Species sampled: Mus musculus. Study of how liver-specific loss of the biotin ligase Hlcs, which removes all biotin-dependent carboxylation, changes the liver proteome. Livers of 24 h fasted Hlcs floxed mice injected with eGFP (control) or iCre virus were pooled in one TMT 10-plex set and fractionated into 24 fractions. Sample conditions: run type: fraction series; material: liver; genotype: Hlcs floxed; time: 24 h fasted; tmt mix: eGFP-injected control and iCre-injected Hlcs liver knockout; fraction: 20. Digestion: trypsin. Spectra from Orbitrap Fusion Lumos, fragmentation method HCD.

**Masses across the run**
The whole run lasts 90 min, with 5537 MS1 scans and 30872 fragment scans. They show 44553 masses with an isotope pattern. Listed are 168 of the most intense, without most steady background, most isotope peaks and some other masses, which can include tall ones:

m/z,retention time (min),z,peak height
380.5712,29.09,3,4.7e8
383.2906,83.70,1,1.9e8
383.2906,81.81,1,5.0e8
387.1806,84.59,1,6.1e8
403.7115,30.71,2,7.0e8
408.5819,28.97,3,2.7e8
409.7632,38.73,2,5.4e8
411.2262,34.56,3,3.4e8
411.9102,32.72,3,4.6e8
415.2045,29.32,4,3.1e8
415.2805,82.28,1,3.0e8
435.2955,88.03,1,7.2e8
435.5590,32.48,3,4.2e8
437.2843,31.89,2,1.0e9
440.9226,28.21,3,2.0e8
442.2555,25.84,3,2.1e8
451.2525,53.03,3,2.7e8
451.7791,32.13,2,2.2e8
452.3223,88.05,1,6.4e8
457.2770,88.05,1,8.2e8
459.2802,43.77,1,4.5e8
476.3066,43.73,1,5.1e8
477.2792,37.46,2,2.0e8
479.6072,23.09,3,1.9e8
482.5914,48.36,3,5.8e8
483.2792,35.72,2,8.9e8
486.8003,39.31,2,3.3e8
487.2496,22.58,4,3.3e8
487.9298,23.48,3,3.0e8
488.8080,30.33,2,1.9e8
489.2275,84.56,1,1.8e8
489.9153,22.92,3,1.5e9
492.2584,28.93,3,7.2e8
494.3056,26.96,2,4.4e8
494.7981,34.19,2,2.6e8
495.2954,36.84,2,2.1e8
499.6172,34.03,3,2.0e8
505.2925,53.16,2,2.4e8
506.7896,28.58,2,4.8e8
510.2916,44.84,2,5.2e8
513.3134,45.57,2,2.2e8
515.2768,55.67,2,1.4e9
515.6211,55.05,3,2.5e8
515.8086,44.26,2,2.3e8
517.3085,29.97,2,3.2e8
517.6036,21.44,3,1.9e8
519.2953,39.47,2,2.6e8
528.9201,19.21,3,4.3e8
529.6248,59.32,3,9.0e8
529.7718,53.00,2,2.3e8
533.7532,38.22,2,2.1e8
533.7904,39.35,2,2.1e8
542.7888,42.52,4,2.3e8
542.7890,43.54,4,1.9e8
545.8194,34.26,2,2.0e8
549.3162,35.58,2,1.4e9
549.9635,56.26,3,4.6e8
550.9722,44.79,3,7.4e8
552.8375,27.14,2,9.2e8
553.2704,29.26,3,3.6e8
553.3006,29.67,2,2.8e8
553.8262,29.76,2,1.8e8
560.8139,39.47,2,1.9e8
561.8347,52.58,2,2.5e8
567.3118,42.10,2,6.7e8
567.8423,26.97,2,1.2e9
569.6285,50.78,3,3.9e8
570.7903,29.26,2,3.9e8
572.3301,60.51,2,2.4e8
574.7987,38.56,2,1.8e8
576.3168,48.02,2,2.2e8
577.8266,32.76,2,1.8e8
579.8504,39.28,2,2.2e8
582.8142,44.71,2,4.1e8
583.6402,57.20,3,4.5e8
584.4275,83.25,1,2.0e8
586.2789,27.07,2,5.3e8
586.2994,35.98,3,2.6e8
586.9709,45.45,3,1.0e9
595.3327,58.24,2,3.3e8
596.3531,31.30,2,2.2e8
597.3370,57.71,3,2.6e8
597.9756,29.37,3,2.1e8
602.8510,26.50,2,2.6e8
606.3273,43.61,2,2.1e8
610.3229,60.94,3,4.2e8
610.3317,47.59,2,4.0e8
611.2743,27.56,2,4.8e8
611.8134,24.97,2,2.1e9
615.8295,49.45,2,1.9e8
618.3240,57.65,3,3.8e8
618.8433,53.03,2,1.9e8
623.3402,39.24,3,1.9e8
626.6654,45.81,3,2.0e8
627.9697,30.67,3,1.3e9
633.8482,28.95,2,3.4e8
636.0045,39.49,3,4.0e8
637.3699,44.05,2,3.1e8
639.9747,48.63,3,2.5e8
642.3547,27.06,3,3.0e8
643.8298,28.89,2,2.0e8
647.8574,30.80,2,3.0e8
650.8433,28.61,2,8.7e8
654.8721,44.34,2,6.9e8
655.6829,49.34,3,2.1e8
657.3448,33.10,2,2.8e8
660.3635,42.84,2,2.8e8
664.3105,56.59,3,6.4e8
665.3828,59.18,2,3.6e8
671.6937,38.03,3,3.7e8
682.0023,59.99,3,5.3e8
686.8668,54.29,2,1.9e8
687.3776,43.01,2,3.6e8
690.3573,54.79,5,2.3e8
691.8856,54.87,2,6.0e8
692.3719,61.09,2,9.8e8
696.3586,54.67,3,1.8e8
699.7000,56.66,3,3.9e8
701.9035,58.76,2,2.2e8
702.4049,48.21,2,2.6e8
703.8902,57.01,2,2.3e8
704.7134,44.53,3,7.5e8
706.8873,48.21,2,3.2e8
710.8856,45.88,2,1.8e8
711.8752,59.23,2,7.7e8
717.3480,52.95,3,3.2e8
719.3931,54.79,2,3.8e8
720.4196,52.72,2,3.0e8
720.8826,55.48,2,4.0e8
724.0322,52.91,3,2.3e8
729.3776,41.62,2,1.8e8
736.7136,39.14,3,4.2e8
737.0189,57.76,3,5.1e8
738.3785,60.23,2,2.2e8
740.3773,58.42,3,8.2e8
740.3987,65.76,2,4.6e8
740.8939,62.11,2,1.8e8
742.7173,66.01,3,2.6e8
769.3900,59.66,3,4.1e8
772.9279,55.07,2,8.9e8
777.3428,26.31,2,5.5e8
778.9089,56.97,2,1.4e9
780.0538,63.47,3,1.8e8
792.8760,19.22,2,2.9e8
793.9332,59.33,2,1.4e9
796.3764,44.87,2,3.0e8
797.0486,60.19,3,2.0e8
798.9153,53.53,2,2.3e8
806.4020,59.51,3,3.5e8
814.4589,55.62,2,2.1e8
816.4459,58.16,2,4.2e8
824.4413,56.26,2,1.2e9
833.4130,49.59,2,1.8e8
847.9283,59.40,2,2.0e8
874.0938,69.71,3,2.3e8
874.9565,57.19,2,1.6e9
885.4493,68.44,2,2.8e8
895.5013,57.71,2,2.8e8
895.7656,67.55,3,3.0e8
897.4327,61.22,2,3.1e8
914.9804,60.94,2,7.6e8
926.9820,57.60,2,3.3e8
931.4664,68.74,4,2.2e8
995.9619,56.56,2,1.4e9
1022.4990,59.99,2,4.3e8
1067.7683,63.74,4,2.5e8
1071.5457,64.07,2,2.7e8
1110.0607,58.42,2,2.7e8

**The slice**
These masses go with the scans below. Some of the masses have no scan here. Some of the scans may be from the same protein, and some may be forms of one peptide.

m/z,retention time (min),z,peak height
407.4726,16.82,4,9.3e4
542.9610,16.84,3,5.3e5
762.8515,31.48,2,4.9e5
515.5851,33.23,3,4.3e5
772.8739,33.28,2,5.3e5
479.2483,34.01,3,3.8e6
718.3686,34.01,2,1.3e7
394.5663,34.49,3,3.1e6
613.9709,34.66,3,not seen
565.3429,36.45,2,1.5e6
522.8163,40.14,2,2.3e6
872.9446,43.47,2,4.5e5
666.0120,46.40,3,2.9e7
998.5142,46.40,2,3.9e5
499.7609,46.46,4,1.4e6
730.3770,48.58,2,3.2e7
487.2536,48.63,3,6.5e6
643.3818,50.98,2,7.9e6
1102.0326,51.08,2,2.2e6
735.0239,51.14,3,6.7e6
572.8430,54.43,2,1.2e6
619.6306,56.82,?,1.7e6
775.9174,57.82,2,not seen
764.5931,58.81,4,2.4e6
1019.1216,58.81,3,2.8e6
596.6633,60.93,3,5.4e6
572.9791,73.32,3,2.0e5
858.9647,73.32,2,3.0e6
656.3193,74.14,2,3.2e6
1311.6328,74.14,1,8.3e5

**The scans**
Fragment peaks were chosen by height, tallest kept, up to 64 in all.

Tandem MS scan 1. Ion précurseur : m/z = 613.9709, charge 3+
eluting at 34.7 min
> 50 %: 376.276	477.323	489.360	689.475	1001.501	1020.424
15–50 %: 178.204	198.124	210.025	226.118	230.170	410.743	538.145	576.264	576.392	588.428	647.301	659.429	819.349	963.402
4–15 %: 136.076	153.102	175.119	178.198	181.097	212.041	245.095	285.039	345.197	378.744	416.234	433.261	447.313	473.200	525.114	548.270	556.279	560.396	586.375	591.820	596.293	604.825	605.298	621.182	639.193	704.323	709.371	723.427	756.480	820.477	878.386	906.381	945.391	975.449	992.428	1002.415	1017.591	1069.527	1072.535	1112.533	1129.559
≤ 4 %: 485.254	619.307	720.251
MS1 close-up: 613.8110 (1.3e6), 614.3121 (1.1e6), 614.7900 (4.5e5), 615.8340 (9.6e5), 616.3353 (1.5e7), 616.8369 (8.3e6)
Interpretation: [TMT6plex]-DAC[Carbamidomethyl]AGDSGGPM[Oxidation]VTK[TMT6plex]
Probability correct: 99%
Protein: Mannan-binding lectin serine protease 1 (Masp1, P98064)
Marked peaks: 376.276 is y1, 477.323 is y2, 576.392 is y3, 723.427 is y4, 820.477 is y5, 410.743 is y5²⁺, 345.197 is b1, 416.234 is b2, 576.264 is b3, 647.301 is b4, 704.323 is b5, 819.349 is b6, 906.381 is b7, 963.402 is b8, 1020.424 is b9, 659.429 is y4-CH4SO, 756.480 is y5-CH4SO, 378.744 is y5-CH4SO²⁺, 945.391 is b8-H2O, 1002.415 is b9-H2O, 548.270 is a3, 619.307 is a4, 878.386 is a7, 992.428 is a9, 245.095 is internal PM[Oxidation], 230.170 is intact tag

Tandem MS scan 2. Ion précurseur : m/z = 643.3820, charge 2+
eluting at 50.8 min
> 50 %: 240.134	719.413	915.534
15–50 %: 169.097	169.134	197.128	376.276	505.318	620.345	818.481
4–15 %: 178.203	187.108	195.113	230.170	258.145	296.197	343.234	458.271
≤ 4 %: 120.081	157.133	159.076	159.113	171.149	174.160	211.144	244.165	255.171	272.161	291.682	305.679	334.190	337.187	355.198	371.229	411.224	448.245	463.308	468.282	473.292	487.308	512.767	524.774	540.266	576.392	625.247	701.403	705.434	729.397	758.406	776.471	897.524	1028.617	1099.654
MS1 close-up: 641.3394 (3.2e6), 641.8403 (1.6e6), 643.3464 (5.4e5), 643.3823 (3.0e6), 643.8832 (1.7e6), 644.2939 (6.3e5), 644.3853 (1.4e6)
Interpretation: VSALPVVDEK[TMT6plex]
Probability correct: 99%
Protein: 5'-AMP-activated protein kinase subunit gamma-1 (Prkag1, O54950)
Marked peaks: 376.276 is y1, 505.318 is y2, 620.345 is y3, 719.413 is y4, 818.481 is y5, 915.534 is y6, 458.271 is y6²⁺, 1028.617 is y7, 1099.654 is y8, 187.108 is b2, 258.145 is b3, 371.229 is b4, 468.282 is b5, 487.308 is y2-H2O, 701.403 is y4-H2O, 897.524 is y6-H2O, 169.097 is b2-H2O, 240.134 is b3-H2O, 159.113 is a2, 343.234 is a4, 159.076 is internal SA, 169.134 is internal PV-CO, 197.128 is internal PV, 211.144 is internal LP, 272.161 is internal SAL, 296.197 is internal PVV, 411.224 is internal PVVD, 540.266 is internal PVVDE, 230.170 is intact tag

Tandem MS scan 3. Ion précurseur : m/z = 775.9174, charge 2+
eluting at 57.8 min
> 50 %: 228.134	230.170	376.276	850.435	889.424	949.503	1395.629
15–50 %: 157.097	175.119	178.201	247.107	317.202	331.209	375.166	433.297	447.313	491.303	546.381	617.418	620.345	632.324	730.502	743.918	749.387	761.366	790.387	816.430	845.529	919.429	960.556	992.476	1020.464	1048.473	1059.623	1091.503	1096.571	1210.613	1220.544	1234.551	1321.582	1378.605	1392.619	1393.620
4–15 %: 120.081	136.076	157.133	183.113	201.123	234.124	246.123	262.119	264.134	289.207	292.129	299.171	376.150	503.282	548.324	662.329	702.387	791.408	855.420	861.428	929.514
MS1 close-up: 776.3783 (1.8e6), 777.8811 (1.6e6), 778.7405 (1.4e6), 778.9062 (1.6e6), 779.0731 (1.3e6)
Interpretation: GVAINFVTEEDK[TMT6plex]
Probability correct: 99%
Protein: Eukaryotic initiation factor 4A-II (Eif4a2, P10630)
Marked peaks: 376.276 is y1, 491.303 is y2, 620.345 is y3, 749.387 is y4, 850.435 is y5, 949.503 is y6, 1096.571 is y7, 1210.613 is y8, 157.097 is b2, 228.134 is b3, 299.171 is internal AIN, 120.081 is F immonium, 230.170 is intact tag

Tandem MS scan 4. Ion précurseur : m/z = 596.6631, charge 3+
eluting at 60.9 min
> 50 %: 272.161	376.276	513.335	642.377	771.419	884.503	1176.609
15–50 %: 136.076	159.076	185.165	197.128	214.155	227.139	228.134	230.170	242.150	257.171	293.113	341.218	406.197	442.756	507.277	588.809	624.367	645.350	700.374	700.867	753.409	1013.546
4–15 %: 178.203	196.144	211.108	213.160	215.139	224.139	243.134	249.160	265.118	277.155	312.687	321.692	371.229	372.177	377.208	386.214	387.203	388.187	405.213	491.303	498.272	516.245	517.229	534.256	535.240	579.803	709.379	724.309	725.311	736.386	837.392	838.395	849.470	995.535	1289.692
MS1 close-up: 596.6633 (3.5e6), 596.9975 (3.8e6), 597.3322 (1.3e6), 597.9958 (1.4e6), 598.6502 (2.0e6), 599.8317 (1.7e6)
Interpretation: SALVQIYELEEHK[TMT6plex]
Probability correct: 99%
Protein: 5'-AMP-activated protein kinase subunit gamma-1 (Prkag1, O54950)
Marked peaks: 376.276 is y1, 513.335 is y2, 257.171 is y2²⁺, 642.377 is y3, 321.692 is y3²⁺, 771.419 is y4, 386.214 is y4²⁺, 884.503 is y5, 442.756 is y5²⁺, 1013.546 is y6, 507.277 is y6²⁺, 1176.609 is y7, 588.809 is y7²⁺, 1289.692 is y8, 645.350 is y8²⁺, 709.379 is y9²⁺, 159.076 is b2, 272.161 is b3, 371.229 is b4, 624.367 is y3-H2O, 312.687 is y3-H2O²⁺, 753.409 is y4-H2O, 377.208 is y4-H2O²⁺, 995.535 is y6-H2O, 498.272 is y6-H2O²⁺, 579.803 is y7-H2O²⁺, 700.374 is y9-H2O²⁺, 700.867 is y9-NH3²⁺, 185.165 is internal LV-CO, 213.160 is internal LV, 214.155 is internal QI-CO, 215.139 is internal EL-CO, 228.134 is internal VQ, 242.150 is internal QI, 243.134 is internal EL, 249.160 is internal IY-CO, 265.118 is internal YE-CO, 277.155 is internal IY, 293.113 is internal YE, 341.218 is internal LVQ, 372.177 is internal ELE, 388.187 is internal IYE-H2O, 405.213 is internal QIY, 406.197 is internal IYE, 534.256 is internal QIYE, 535.240 is internal YELE, 136.076 is Y immonium, 230.170 is intact tag

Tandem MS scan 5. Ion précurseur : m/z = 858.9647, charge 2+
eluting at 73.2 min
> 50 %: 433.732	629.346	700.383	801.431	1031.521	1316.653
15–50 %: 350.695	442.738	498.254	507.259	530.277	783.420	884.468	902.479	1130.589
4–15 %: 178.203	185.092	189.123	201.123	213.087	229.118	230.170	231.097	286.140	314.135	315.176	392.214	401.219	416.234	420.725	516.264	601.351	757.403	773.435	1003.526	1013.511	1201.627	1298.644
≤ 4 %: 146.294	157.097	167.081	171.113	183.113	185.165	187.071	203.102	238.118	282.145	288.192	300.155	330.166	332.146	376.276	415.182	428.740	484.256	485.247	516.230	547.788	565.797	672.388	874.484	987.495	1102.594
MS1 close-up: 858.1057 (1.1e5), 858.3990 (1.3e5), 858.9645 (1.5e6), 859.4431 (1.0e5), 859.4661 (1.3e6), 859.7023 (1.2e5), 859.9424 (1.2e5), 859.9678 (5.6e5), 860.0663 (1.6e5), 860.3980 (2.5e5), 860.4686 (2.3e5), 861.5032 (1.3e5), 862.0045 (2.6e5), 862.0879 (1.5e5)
Interpretation: [TMT6plex]-GENVATTEVADIVGL
Probability correct: 99%
Protein: Long-chain fatty acid transport protein 2 (Slc27a2, O35488)
Marked peaks: 189.123 is y2, 288.192 is y3, 416.234 is b2, 530.277 is b3, 629.346 is b4, 700.383 is b5, 801.431 is b6, 902.479 is b7, 1031.521 is b8, 1130.589 is b9, 1201.627 is b10, 1316.653 is b11, 171.113 is y2-H2O, 783.420 is b6-H2O, 884.468 is b7-H2O, 1013.511 is b8-H2O, 1298.644 is b11-H2O, 601.351 is a4, 672.388 is a5, 773.435 is a6, 874.484 is a7, 1003.526 is a8, 1102.594 is a9, 157.097 is internal VG, 185.092 is internal TT-H2O, 187.071 is internal AD, 201.123 is internal EV-CO, 203.102 is internal TT, 213.087 is internal TE-H2O, 229.118 is internal EV, 231.097 is internal TE, 282.145 is internal EVA-H2O, 286.140 is internal VAD, 300.155 is internal EVA, 314.135 is internal TTE-H2O, 330.166 is internal TEV, 332.146 is internal TTE, 415.182 is internal EVAD, 230.170 is intact tag

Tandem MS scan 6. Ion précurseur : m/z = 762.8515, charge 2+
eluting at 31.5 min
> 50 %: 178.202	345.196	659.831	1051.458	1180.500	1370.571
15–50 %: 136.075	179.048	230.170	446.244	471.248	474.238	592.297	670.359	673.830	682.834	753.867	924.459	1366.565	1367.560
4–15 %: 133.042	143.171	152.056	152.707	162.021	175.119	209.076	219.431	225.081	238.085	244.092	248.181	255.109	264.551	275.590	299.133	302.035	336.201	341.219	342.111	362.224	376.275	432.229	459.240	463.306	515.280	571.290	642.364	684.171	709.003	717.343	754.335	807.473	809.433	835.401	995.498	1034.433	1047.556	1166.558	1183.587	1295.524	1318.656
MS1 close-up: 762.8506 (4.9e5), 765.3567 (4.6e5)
Interpretation: [TMT6plex]-DEPVRDANGYC[Carbamidomethyl]
Probability correct: 99%
Protein: Long-chain fatty acid transport protein 2 (Slc27a2, O35488)
Marked peaks: 179.048 is y1, 342.111 is y2, 1051.458 is y9, 1180.500 is y10, 345.196 is b1, 474.238 is b2, 571.290 is b3, 670.359 is b4, 471.248 is b6²⁺, 1183.587 is b9, 592.297 is b9²⁺, 673.830 is b10²⁺, 1034.433 is y9-NH3, 809.433 is b5-NH3, 924.459 is b6-NH3, 995.498 is b7-NH3, 1166.558 is b9-NH3, 446.244 is a2, 642.364 is a4, 754.335 is prec-NH3²⁺, 133.042 is C(cam) immonium, 136.075 is Y immonium, 230.170 is intact tag

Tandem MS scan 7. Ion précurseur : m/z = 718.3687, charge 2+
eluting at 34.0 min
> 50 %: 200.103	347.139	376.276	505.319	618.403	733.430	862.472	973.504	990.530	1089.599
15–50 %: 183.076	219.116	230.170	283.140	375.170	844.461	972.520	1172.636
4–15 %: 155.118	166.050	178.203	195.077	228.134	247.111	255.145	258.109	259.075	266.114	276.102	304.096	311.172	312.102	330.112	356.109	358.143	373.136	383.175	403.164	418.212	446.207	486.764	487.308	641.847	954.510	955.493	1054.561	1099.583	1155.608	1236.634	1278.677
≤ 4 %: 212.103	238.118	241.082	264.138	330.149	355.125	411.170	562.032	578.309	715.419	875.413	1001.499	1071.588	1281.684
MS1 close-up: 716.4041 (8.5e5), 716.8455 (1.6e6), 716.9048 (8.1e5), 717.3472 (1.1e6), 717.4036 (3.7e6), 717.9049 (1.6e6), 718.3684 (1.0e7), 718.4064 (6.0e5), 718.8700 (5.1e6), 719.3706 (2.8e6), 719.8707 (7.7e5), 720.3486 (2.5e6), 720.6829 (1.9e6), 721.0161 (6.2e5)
Interpretation: AQM[Oxidation]VQEDLEK[TMT6plex]
Probability correct: 99%
Protein: Moesin (Msn, P26041)
Marked peaks: 376.276 is y1, 505.319 is y2, 618.403 is y3, 733.430 is y4, 862.472 is y5, 990.530 is y6, 1089.599 is y7, 1236.634 is y8, 200.103 is b2, 347.139 is b3, 446.207 is b4, 487.308 is y2-H2O, 715.419 is y4-H2O, 844.461 is y5-H2O, 972.520 is y6-H2O, 973.504 is y6-NH3, 486.764 is y6-H2O²⁺, 1071.588 is y7-H2O, 1172.636 is y8-CH4SO, 183.076 is b2-NH3, 283.140 is b3-CH4SO, 330.112 is b3-NH3, 418.212 is a4, 219.116 is internal M[Oxidation]V-CO, 228.134 is internal VQ, 247.111 is internal M[Oxidation]V, 258.109 is internal QE, 276.102 is internal QM[Oxidation], 355.125 is internal QED-H2O, 373.136 is internal QED, 375.170 is internal QM[Oxidation]V, 230.170 is intact tag

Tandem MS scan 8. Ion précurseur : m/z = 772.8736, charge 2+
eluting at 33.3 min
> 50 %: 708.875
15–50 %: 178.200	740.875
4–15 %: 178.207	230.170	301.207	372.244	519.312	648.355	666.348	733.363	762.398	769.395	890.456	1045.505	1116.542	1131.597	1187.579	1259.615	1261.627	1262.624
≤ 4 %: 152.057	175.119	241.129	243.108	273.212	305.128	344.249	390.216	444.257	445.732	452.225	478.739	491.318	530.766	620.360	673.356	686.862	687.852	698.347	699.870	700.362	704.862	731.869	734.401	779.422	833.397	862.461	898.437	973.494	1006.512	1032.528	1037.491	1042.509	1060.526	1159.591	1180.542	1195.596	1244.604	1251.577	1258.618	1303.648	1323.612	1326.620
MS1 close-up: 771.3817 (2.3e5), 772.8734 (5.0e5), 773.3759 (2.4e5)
Interpretation: [TMT6plex]-AAFENQM[Oxidation]SVM[Oxidation]R
Probability correct: 90%
Protein: Phosphatidylinositol 4-kinase type 2-beta (Pi4k2b, Q8CBQ5)
Marked peaks: 175.119 is y1, 301.207 is b1, 372.244 is b2, 519.312 is b3, 648.355 is b4, 762.398 is b5, 890.456 is b6, 1037.491 is b7, 305.128 is y2-NH3, 444.257 is y4-CH4SO, 833.397 is y7-CH4SO, 1180.542 is y10-CH4SO, 973.494 is b7-CH4SO, 1060.526 is b8-CH4SO, 1159.591 is b9-CH4SO, 273.212 is a1, 344.249 is a2, 491.318 is a3, 620.360 is a4, 734.401 is a5, 862.461 is a6, 740.875 is prec-CH4SO²⁺, 230.170 is intact tag

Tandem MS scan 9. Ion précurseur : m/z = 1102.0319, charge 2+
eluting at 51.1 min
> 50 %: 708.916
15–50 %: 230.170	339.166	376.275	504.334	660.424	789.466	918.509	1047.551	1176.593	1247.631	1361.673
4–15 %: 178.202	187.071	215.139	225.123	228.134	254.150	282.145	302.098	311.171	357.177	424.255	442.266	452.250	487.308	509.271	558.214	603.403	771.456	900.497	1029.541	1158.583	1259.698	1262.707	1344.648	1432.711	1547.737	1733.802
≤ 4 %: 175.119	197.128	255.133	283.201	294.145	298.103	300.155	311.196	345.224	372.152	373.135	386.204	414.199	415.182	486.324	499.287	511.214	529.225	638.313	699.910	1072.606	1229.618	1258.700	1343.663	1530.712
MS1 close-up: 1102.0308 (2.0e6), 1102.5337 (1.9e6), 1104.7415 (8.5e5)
Interpretation: ELGGLGEDANAEEEEGVQK[TMT6plex]
Probability correct: 99%
Protein: Protein canopy homolog 3 (Cnpy3, Q9DAU1)
Marked peaks: 376.275 is y1, 504.334 is y2, 603.403 is y3, 660.424 is y4, 789.466 is y5, 918.509 is y6, 1047.551 is y7, 1176.593 is y8, 1247.631 is y9, 1361.673 is y10, 1432.711 is y11, 1547.737 is y12, 1733.802 is y14, 300.155 is b3, 357.177 is b4, 486.324 is y2-H2O, 487.308 is y2-NH3, 771.456 is y5-H2O, 900.497 is y6-H2O, 1029.541 is y7-H2O, 1158.583 is y8-H2O, 1229.618 is y9-H2O, 1343.663 is y10-H2O, 1344.648 is y10-NH3, 1530.712 is y12-NH3, 225.123 is b2-H2O, 282.145 is b3-H2O, 339.166 is b4-H2O, 452.250 is b5-H2O, 509.271 is b6-H2O, 638.313 is b7-H2O, 215.139 is a2, 187.071 is internal GE, 228.134 is internal VQ, 302.098 is internal GED, 372.152 is internal DANA, 373.135 is internal GEDA, 414.199 is internal EGVQ, 415.182 is internal LGED, 230.170 is intact tag

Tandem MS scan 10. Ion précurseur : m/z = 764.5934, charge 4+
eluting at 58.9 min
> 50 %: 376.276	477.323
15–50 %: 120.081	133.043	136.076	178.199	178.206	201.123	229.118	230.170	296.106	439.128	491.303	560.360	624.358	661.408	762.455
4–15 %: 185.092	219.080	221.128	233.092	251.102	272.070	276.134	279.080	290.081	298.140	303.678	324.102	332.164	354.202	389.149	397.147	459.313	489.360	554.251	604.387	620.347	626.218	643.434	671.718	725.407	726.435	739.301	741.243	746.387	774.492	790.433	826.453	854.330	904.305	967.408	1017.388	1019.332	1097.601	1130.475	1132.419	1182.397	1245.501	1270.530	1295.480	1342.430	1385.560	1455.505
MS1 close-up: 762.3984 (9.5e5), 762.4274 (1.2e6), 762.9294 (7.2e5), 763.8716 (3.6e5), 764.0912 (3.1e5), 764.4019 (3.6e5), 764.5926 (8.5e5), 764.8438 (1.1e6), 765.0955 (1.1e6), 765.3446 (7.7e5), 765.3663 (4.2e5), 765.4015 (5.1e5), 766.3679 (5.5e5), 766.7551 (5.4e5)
Interpretation: VEC[Carbamidomethyl]YDYDNDGSHDLIGTFQTTM[Oxidation]TK[TMT6plex]
Probability correct: 90%
Protein: Copine-3 (Cpne3, Q8BT60)
Marked peaks: 376.276 is y1, 477.323 is y2, 624.358 is y3, 725.407 is y4, 826.453 is y5, 229.118 is b2, 389.149 is b3, 1455.505 is b12, 459.313 is y2-H2O, 560.360 is y3-CH4SO, 303.678 is y3-H2O²⁺, 661.408 is y4-CH4SO, 354.202 is y4-H2O²⁺, 762.455 is y5-CH4SO, 201.123 is a2, 272.070 is internal EC[Carbamidomethyl]-H2O, 276.134 is internal FQ, 290.081 is internal EC[Carbamidomethyl], 296.106 is internal C[Carbamidomethyl]Y-CO, 324.102 is internal C[Carbamidomethyl]Y, 397.147 is internal DGSH, 439.128 is internal C[Carbamidomethyl]YD, 120.081 is F immonium, 133.043 is C(cam) immonium, 136.076 is Y immonium, 230.170 is intact tag

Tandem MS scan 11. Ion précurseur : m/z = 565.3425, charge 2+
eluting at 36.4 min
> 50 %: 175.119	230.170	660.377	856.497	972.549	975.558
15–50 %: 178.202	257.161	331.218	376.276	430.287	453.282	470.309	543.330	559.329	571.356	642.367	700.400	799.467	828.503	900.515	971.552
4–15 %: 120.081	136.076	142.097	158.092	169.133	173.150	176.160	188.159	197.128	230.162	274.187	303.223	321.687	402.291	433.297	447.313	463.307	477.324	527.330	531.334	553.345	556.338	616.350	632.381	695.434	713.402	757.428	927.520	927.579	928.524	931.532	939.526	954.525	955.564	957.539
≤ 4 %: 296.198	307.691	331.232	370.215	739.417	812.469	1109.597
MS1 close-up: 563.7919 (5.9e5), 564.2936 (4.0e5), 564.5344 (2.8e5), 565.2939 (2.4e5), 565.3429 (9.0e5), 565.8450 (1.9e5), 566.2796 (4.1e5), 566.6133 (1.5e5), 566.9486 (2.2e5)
Interpretation: [TMT6plex]-TVETPVVR
Probability correct: 99%
Protein: Damage-control phosphatase ARMT1 (Armt1, A6H630)
Marked peaks: 175.119 is y1, 274.187 is y2, 470.309 is y4, 571.356 is y5, 700.400 is y6, 799.467 is y7, 331.218 is b1, 430.287 is b2, 559.329 is b3, 660.377 is b4, 757.428 is b5, 856.497 is b6, 955.564 is b7, 158.092 is y1-NH3, 257.161 is y2-NH3, 453.282 is y4-NH3, 553.345 is y5-H2O, 642.367 is b4-H2O, 739.417 is b5-H2O, 303.223 is a1, 402.291 is a2, 531.334 is a3, 632.381 is a4, 828.503 is a6, 556.338 is prec-H2O²⁺, 169.133 is internal PV-CO, 197.128 is internal PV, 296.198 is internal PVV, 230.170 is intact tag

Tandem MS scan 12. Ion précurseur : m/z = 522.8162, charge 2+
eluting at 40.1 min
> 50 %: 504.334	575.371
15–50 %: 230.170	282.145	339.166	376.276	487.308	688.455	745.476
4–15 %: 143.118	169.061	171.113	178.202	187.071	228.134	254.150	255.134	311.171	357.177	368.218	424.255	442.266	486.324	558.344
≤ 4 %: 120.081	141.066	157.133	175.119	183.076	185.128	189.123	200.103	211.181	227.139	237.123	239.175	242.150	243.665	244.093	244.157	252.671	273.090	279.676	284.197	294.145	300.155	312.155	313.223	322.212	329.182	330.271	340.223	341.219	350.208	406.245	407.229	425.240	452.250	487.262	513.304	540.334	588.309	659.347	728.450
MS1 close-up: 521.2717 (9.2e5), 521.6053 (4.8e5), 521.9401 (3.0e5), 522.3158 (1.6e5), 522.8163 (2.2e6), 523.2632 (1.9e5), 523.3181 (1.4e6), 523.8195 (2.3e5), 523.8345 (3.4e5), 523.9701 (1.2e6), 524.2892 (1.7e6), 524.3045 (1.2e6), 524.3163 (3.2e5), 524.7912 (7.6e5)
Interpretation: EGLGLAQK[TMT6plex]
Probability correct: 99%
Protein: CCR4-NOT transcription complex subunit 3 (Cnot3, Q8K0V4)
Marked peaks: 376.276 is y1, 504.334 is y2, 575.371 is y3, 688.455 is y4, 745.476 is y5, 187.071 is b2, 300.155 is b3, 357.177 is b4, 486.324 is y2-H2O, 487.308 is y2-NH3, 558.344 is y3-NH3, 728.450 is y5-NH3, 169.061 is b2-H2O, 282.145 is b3-H2O, 339.166 is b4-H2O, 452.250 is b5-H2O, 329.182 is a4, 143.118 is internal GL-CO, 157.133 is internal LA-CO, 171.113 is internal GL, 185.128 is internal LA, 200.103 is internal AQ, 228.134 is internal GLG, 242.150 is internal GLA, 284.197 is internal LGL, 341.219 is internal GLGL, 230.170 is intact tag

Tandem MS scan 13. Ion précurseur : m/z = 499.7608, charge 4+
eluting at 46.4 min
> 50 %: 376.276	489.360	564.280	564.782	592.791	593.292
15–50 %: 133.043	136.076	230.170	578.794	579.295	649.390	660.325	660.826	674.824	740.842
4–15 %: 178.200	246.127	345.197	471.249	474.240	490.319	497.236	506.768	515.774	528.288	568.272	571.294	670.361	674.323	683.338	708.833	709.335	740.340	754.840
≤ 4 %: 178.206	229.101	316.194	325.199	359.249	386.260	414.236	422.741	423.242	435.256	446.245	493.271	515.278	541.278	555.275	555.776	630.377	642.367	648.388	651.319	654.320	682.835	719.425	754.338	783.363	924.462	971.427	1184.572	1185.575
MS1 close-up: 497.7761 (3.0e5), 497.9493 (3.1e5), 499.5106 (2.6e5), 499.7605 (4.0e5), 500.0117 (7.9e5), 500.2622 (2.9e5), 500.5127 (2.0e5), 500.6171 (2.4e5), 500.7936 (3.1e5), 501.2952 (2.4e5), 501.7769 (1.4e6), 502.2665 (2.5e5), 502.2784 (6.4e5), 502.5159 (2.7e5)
Against scan 6, the neutral mass is about 471.33 Da heavier. The peaks in common include scan 6's b1, b2, b3, b4 and b6²⁺.
Interpretation: [TMT6plex]-DEPVRDAN[Deamidated]GYC[Carbamidomethyl]IK[TMT6plex]
Probability correct: 99%
Protein: Long-chain fatty acid transport protein 2 (Slc27a2, O35488)
Marked peaks: 376.276 is y1, 489.360 is y2, 649.390 is y3, 325.199 is y3²⁺, 345.197 is b1, 474.240 is b2, 571.294 is b3, 670.361 is b4, 471.249 is b6²⁺, 506.768 is b7²⁺, 564.280 is b8²⁺, 1184.572 is b9, 592.791 is b9²⁺, 674.323 is b10²⁺, 754.338 is b11²⁺, 359.249 is y1-NH3, 924.462 is b6-NH3, 555.275 is b8-H2O²⁺, 446.245 is a2, 642.367 is a4, 654.320 is internal PVRDAN[Deamidated], 133.043 is C(cam) immonium, 136.076 is Y immonium, 230.170 is intact tag, 555.776 is b8-H2O²⁺ isotope, 564.782 is b8²⁺ isotope, 593.292 is b9²⁺ isotope, 1185.575 is b9 isotope

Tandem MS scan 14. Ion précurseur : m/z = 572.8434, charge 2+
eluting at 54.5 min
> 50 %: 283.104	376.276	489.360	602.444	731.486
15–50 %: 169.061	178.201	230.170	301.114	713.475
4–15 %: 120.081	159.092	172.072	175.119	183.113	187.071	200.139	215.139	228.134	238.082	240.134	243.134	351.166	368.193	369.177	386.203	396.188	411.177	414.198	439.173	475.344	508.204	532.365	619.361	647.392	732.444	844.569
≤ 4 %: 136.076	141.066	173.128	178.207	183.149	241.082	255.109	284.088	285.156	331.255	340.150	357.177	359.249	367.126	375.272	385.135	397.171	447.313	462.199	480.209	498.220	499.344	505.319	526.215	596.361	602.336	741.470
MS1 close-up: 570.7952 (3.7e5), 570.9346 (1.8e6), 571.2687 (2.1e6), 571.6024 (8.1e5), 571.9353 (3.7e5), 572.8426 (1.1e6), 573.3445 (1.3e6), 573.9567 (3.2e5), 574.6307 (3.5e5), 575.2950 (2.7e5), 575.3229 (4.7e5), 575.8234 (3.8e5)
Interpretation: EGNLELLK[TMT6plex]
Probability correct: 99%
Protein: Small ribosomal subunit protein mS35 (Mrps35, Q8BJZ4)
Marked peaks: 376.276 is y1, 489.360 is y2, 602.444 is y3, 731.486 is y4, 844.569 is y5, 187.071 is b2, 301.114 is b3, 414.198 is b4, 359.249 is y1-NH3, 713.475 is y4-H2O, 169.061 is b2-H2O, 283.104 is b3-H2O, 284.088 is b3-NH3, 396.188 is b4-H2O, 397.171 is b4-NH3, 526.215 is b5-NH3, 386.203 is a4, 172.072 is internal GN, 200.139 is internal NL-CO, 215.139 is internal LE-CO, 228.134 is internal NL, 243.134 is internal LE, 285.156 is internal GNL, 357.177 is internal NLE, 230.170 is intact tag

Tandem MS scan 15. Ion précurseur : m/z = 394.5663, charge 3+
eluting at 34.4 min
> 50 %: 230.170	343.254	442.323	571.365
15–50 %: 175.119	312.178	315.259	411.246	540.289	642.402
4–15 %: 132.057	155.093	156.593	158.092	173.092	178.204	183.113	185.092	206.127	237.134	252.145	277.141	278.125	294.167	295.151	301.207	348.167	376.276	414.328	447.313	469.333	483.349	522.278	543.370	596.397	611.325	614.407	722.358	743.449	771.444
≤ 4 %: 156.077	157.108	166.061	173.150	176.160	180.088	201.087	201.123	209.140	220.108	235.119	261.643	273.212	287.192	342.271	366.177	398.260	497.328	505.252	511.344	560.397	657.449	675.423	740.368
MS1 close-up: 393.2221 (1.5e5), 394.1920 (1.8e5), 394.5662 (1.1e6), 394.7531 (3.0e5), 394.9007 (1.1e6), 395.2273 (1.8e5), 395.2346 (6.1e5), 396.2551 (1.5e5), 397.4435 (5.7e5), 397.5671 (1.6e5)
Interpretation: [TMT6plex]-LVEAEVHR
Probability correct: 99%
Protein: 5'-AMP-activated protein kinase subunit gamma-1 (Prkag1, O54950)
Marked peaks: 175.119 is y1, 312.178 is y2, 156.593 is y2²⁺, 411.246 is y3, 206.127 is y3²⁺, 540.289 is y4, 611.325 is y5, 740.368 is y6, 343.254 is b1, 442.323 is b2, 571.365 is b3, 642.402 is b4, 771.444 is b5, 157.108 is y1-H2O, 158.092 is y1-NH3, 294.167 is y2-H2O, 295.151 is y2-NH3, 522.278 is y4-H2O, 261.643 is y4-H2O²⁺, 722.358 is y6-H2O, 315.259 is a1, 414.328 is a2, 543.370 is a3, 614.407 is a4, 743.449 is a5, 173.092 is internal EA-CO, 201.087 is internal EA, 209.140 is internal VH-CO, 237.134 is internal VH, 348.167 is internal EVH-H2O, 366.177 is internal EVH, 230.170 is intact tag

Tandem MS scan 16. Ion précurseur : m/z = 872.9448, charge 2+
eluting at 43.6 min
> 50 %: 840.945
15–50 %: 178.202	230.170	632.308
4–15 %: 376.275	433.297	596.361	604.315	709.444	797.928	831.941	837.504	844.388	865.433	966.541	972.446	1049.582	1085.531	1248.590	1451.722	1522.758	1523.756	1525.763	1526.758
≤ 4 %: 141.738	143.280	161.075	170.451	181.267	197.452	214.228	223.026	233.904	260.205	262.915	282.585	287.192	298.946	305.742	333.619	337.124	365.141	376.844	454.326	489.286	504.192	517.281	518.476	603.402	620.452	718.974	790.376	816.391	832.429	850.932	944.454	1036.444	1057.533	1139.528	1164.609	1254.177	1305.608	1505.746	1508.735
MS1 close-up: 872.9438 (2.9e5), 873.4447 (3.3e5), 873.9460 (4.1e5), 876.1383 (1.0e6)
Interpretation: [TMT6plex]-GTEDM[Oxidation]EQLYGK[TMT6plex]
Probability correct: 99%
Protein: tRNA-splicing endonuclease subunit Sen2 (Tsen2, Q6P7W5)
Marked peaks: 376.275 is y1, 433.297 is y2, 596.361 is y3, 709.444 is y4, 837.504 is y5, 966.541 is y6, 287.192 is b1, 517.281 is b3, 632.308 is b4, 1036.444 is b7, 1049.582 is y7-CH4SO, 1164.609 is y8-CH4SO, 844.388 is b6-CH4SO, 972.446 is b7-CH4SO, 1085.531 is b8-CH4SO, 1248.590 is b9-CH4SO, 1305.608 is b10-CH4SO, 489.286 is a3, 604.315 is a4, 840.945 is prec-CH4SO²⁺, 230.170 is intact tag

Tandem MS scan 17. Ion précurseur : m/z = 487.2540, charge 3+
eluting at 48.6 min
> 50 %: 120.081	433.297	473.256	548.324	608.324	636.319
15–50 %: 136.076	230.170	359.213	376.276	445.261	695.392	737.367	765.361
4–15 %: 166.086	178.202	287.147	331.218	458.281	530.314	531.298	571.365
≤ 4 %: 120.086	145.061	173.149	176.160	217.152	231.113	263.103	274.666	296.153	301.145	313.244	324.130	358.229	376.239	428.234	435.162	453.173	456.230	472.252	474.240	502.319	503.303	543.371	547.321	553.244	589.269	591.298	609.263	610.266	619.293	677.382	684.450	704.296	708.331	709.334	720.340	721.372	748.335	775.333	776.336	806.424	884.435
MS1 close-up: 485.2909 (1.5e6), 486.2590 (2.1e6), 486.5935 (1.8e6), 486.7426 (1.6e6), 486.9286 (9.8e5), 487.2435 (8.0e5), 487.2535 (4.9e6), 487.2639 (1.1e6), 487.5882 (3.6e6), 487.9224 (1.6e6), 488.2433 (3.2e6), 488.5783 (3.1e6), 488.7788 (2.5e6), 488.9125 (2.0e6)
Interpretation: [TMT6plex]-ENYEFN[Deamidated]GK[TMT6plex]
Probability correct: 99%
Protein: Long-chain fatty acid transport protein 2 (Slc27a2, O35488)
Marked peaks: 376.276 is y1, 433.297 is y2, 217.152 is y2²⁺, 548.324 is y3, 274.666 is y3²⁺, 695.392 is y4, 359.213 is b1, 473.256 is b2, 636.319 is b3, 765.361 is b4, 530.314 is y3-H2O, 531.298 is y3-NH3, 677.382 is y4-H2O, 806.424 is y5-H2O, 456.230 is b2-NH3, 619.293 is b3-NH3, 748.335 is b4-NH3, 331.218 is a1, 445.261 is a2, 608.324 is a3, 737.367 is a4, 263.103 is internal FN[Deamidated], 120.081 is F immonium, 136.076 is Y immonium, 230.170 is intact tag

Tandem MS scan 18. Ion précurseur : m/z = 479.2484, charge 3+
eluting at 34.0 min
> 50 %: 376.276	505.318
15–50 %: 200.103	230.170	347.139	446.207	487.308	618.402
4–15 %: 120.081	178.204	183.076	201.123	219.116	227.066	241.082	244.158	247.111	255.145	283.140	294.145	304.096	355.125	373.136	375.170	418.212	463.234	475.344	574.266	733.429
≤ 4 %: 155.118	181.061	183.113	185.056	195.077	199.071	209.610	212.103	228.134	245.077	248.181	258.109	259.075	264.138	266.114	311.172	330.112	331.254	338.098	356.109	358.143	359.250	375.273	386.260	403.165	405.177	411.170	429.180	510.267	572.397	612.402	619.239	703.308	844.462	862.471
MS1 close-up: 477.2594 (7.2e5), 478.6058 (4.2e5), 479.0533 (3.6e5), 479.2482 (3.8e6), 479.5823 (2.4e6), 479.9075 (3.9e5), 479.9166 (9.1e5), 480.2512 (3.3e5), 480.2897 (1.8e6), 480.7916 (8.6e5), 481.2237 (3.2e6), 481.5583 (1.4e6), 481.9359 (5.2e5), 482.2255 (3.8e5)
Same neutral mass as scan 7, in a different charge state and at about the same time. Shared peaks include that scan's b2, b3, b4, y1, y2, y3, y4 and y5.
Interpretation: AQM[Oxidation]VQEDLEK[TMT6plex]
Probability correct: 99%
Protein: Moesin (Msn, P26041)
Marked peaks: 376.276 is y1, 505.318 is y2, 618.402 is y3, 733.429 is y4, 862.471 is y5, 200.103 is b2, 347.139 is b3, 446.207 is b4, 574.266 is b5, 703.308 is b6, 359.250 is y1-NH3, 487.308 is y2-H2O, 244.158 is y2-H2O²⁺, 844.462 is y5-H2O, 183.076 is b2-NH3, 283.140 is b3-CH4SO, 330.112 is b3-NH3, 429.180 is b4-NH3, 510.267 is b5-CH4SO, 418.212 is a4, 219.116 is internal M[Oxidation]V-CO, 227.066 is internal ED-H2O, 228.134 is internal VQ, 245.077 is internal ED, 247.111 is internal M[Oxidation]V, 258.109 is internal QE, 355.125 is internal QED-H2O, 373.136 is internal QED, 375.170 is internal QM[Oxidation]V, 230.170 is intact tag

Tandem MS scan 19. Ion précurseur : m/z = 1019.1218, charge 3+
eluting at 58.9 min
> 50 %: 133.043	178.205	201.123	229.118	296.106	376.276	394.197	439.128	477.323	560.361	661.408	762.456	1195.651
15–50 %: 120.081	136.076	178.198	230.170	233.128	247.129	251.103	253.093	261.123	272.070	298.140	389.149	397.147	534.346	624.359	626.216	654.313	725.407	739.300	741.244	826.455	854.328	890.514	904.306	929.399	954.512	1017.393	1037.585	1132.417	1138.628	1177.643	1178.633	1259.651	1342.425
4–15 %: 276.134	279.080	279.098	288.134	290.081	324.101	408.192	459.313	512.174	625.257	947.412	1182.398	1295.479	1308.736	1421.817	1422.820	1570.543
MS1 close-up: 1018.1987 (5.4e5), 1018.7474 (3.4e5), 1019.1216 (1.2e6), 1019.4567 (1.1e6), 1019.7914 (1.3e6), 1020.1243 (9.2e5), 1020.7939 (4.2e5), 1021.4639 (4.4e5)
The same neutral mass as scan 10, in a different charge state and at about the same time. The peaks in common include scan 10's b2, b3, y1, y2, y3, y4 and y5.
Interpretation: VEC[Carbamidomethyl]YDYDNDGSHDLIGTFQTTM[Oxidation]TK[TMT6plex]
Probability correct: 90%
Protein: Copine-3 (Cpne3, Q8BT60)
Marked peaks: 376.276 is y1, 477.323 is y2, 624.359 is y3, 725.407 is y4, 826.455 is y5, 954.512 is y6, 1259.651 is y9, 229.118 is b2, 389.149 is b3, 1570.543 is b13, 459.313 is y2-H2O, 560.361 is y3-CH4SO, 661.408 is y4-CH4SO, 762.456 is y5-CH4SO, 890.514 is y6-CH4SO, 1037.585 is y7-CH4SO, 1138.628 is y8-CH4SO, 1195.651 is y9-CH4SO, 1308.736 is y10-CH4SO, 1421.817 is y11-CH4SO, 201.123 is a2, 397.147 is internal DGSH, 439.128 is internal C[Carbamidomethyl]YD, 120.081 is F immonium, 133.043 is C(cam) immonium, 136.076 is Y immonium, 230.170 is intact tag, 1422.820 is y11-CH4SO isotope

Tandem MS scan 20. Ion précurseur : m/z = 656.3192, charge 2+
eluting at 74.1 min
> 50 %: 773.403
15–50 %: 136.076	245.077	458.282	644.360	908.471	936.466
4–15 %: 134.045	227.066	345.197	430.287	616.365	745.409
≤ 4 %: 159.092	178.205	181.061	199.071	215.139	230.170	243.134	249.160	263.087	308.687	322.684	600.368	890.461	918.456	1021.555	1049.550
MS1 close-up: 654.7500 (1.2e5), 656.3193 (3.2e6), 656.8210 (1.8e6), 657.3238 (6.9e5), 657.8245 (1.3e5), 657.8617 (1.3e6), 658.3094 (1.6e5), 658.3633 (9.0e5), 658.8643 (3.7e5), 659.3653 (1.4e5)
Interpretation: [TMT6plex]-DLWEYIED
Probability correct: 99%
Protein: E3 ubiquitin-protein ligase ARIH1 (Arih1, Q9Z1K5)
Marked peaks: 134.045 is y1, 263.087 is y2, 345.197 is b1, 458.282 is b2, 644.360 is b3, 773.403 is b4, 936.466 is b5, 1049.550 is b6, 245.077 is y2-H2O, 918.456 is b5-H2O, 430.287 is a2, 616.365 is a3, 745.409 is a4, 908.471 is a5, 1021.555 is a6, 215.139 is internal IE-CO, 243.134 is internal IE, 136.076 is Y immonium, 159.092 is W immonium, 230.170 is intact tag

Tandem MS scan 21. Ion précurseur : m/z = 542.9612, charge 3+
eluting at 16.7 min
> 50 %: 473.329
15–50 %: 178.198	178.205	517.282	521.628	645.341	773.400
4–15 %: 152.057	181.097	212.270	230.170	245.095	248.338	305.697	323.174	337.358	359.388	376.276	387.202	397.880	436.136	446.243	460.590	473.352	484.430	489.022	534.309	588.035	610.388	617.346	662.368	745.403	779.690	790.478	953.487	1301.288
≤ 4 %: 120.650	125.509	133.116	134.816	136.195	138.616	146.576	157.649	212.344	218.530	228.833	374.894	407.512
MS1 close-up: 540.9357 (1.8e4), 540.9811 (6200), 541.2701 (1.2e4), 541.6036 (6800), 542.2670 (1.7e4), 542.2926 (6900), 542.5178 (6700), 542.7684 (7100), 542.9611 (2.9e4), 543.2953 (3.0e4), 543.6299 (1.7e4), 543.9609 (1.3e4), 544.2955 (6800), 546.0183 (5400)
Interpretation: [TMT6plex]-SEAQQPM[Oxidation]HPK[TMT6plex]
Probability correct: 95%
Protein: LIM domain and actin-binding protein 1 (Lima1, Q9ERG0)
Marked peaks: 376.276 is y1, 473.329 is y2, 610.388 is y3, 305.697 is y3²⁺, 446.243 is b2, 517.282 is b3, 645.341 is b4, 773.400 is b5, 790.478 is y5-CH4SO, 953.487 is b7-CH4SO, 617.346 is a4, 745.403 is a5, 521.628 is prec-CH4SO³⁺, 245.095 is internal PM[Oxidation], 230.170 is intact tag

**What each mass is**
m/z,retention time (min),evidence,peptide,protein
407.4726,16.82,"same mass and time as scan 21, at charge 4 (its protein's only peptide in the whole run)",[TMT6plex]-SEAQQPM[Oxidation]HPK[TMT6plex],Lima1 (rests on one peptide)
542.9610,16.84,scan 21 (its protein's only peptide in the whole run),[TMT6plex]-SEAQQPM[Oxidation]HPK[TMT6plex],Lima1 (rests on one peptide)
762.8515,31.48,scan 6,[TMT6plex]-DEPVRDANGYC[Carbamidomethyl],Slc27a2
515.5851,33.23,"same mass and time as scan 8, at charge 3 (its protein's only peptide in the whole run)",[TMT6plex]-AAFENQM[Oxidation]SVM[Oxidation]R,Pi4k2b (rests on one peptide)
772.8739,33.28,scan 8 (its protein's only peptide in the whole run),[TMT6plex]-AAFENQM[Oxidation]SVM[Oxidation]R,Pi4k2b (rests on one peptide)
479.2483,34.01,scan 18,AQM[Oxidation]VQEDLEK[TMT6plex],Msn
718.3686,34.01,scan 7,AQM[Oxidation]VQEDLEK[TMT6plex],Msn
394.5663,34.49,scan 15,[TMT6plex]-LVEAEVHR,Prkag1
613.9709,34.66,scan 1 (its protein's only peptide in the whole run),[TMT6plex]-DAC[Carbamidomethyl]AGDSGGPM[Oxidation]VTK[TMT6plex],Masp1 (rests on one peptide)
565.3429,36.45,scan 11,[TMT6plex]-TVETPVVR,Armt1
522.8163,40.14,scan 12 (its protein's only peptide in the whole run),EGLGLAQK[TMT6plex],Cnot3 (rests on one peptide)
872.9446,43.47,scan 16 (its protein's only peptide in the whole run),[TMT6plex]-GTEDM[Oxidation]EQLYGK[TMT6plex],Tsen2 (rests on one peptide)
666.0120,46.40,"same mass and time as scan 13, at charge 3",[TMT6plex]-DEPVRDAN[Deamidated]GYC[Carbamidomethyl]IK[TMT6plex],Slc27a2
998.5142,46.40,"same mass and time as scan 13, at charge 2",[TMT6plex]-DEPVRDAN[Deamidated]GYC[Carbamidomethyl]IK[TMT6plex],Slc27a2
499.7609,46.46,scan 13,[TMT6plex]-DEPVRDAN[Deamidated]GYC[Carbamidomethyl]IK[TMT6plex],Slc27a2
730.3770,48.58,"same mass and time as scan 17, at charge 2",[TMT6plex]-ENYEFN[Deamidated]GK[TMT6plex],Slc27a2
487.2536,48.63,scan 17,[TMT6plex]-ENYEFN[Deamidated]GK[TMT6plex],Slc27a2
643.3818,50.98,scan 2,VSALPVVDEK[TMT6plex],Prkag1
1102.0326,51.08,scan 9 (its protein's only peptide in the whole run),ELGGLGEDANAEEEEGVQK[TMT6plex],Cnpy3 (rests on one peptide)
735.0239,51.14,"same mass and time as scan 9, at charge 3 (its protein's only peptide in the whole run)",ELGGLGEDANAEEEEGVQK[TMT6plex],Cnpy3 (rests on one peptide)
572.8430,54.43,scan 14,EGNLELLK[TMT6plex],Mrps35
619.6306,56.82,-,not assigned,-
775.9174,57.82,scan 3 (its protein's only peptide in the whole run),GVAINFVTEEDK[TMT6plex],Eif4a2 (rests on one peptide)
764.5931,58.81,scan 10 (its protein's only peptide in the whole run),VEC[Carbamidomethyl]YDYDNDGSHDLIGTFQTTM[Oxidation]TK[TMT6plex],Cpne3 (rests on one peptide)
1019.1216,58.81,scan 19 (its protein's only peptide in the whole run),VEC[Carbamidomethyl]YDYDNDGSHDLIGTFQTTM[Oxidation]TK[TMT6plex],Cpne3 (rests on one peptide)
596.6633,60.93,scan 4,SALVQIYELEEHK[TMT6plex],Prkag1
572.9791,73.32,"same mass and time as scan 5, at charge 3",[TMT6plex]-GENVATTEVADIVGL,Slc27a2
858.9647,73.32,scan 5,[TMT6plex]-GENVATTEVADIVGL,Slc27a2
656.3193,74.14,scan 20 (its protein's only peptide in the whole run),[TMT6plex]-DLWEYIED,Arih1 (rests on one peptide)
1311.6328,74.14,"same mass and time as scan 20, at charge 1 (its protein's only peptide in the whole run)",[TMT6plex]-DLWEYIED,Arih1 (rests on one peptide)

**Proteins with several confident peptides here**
- Scans 2, 4 and 15: 3 peptides of 5'-AMP-activated protein kinase subunit gamma-1 (Prkag1, O54950). These scans cover residues 100-112, 224-233 and 291-298 of its 330 residues.
- Scans 5, 6, 13 and 17: 4 peptides of Long-chain fatty acid transport protein 2 (Slc27a2, O35488). These scans cover residues 404-416, 489-503 and 533-540 of its 620 residues.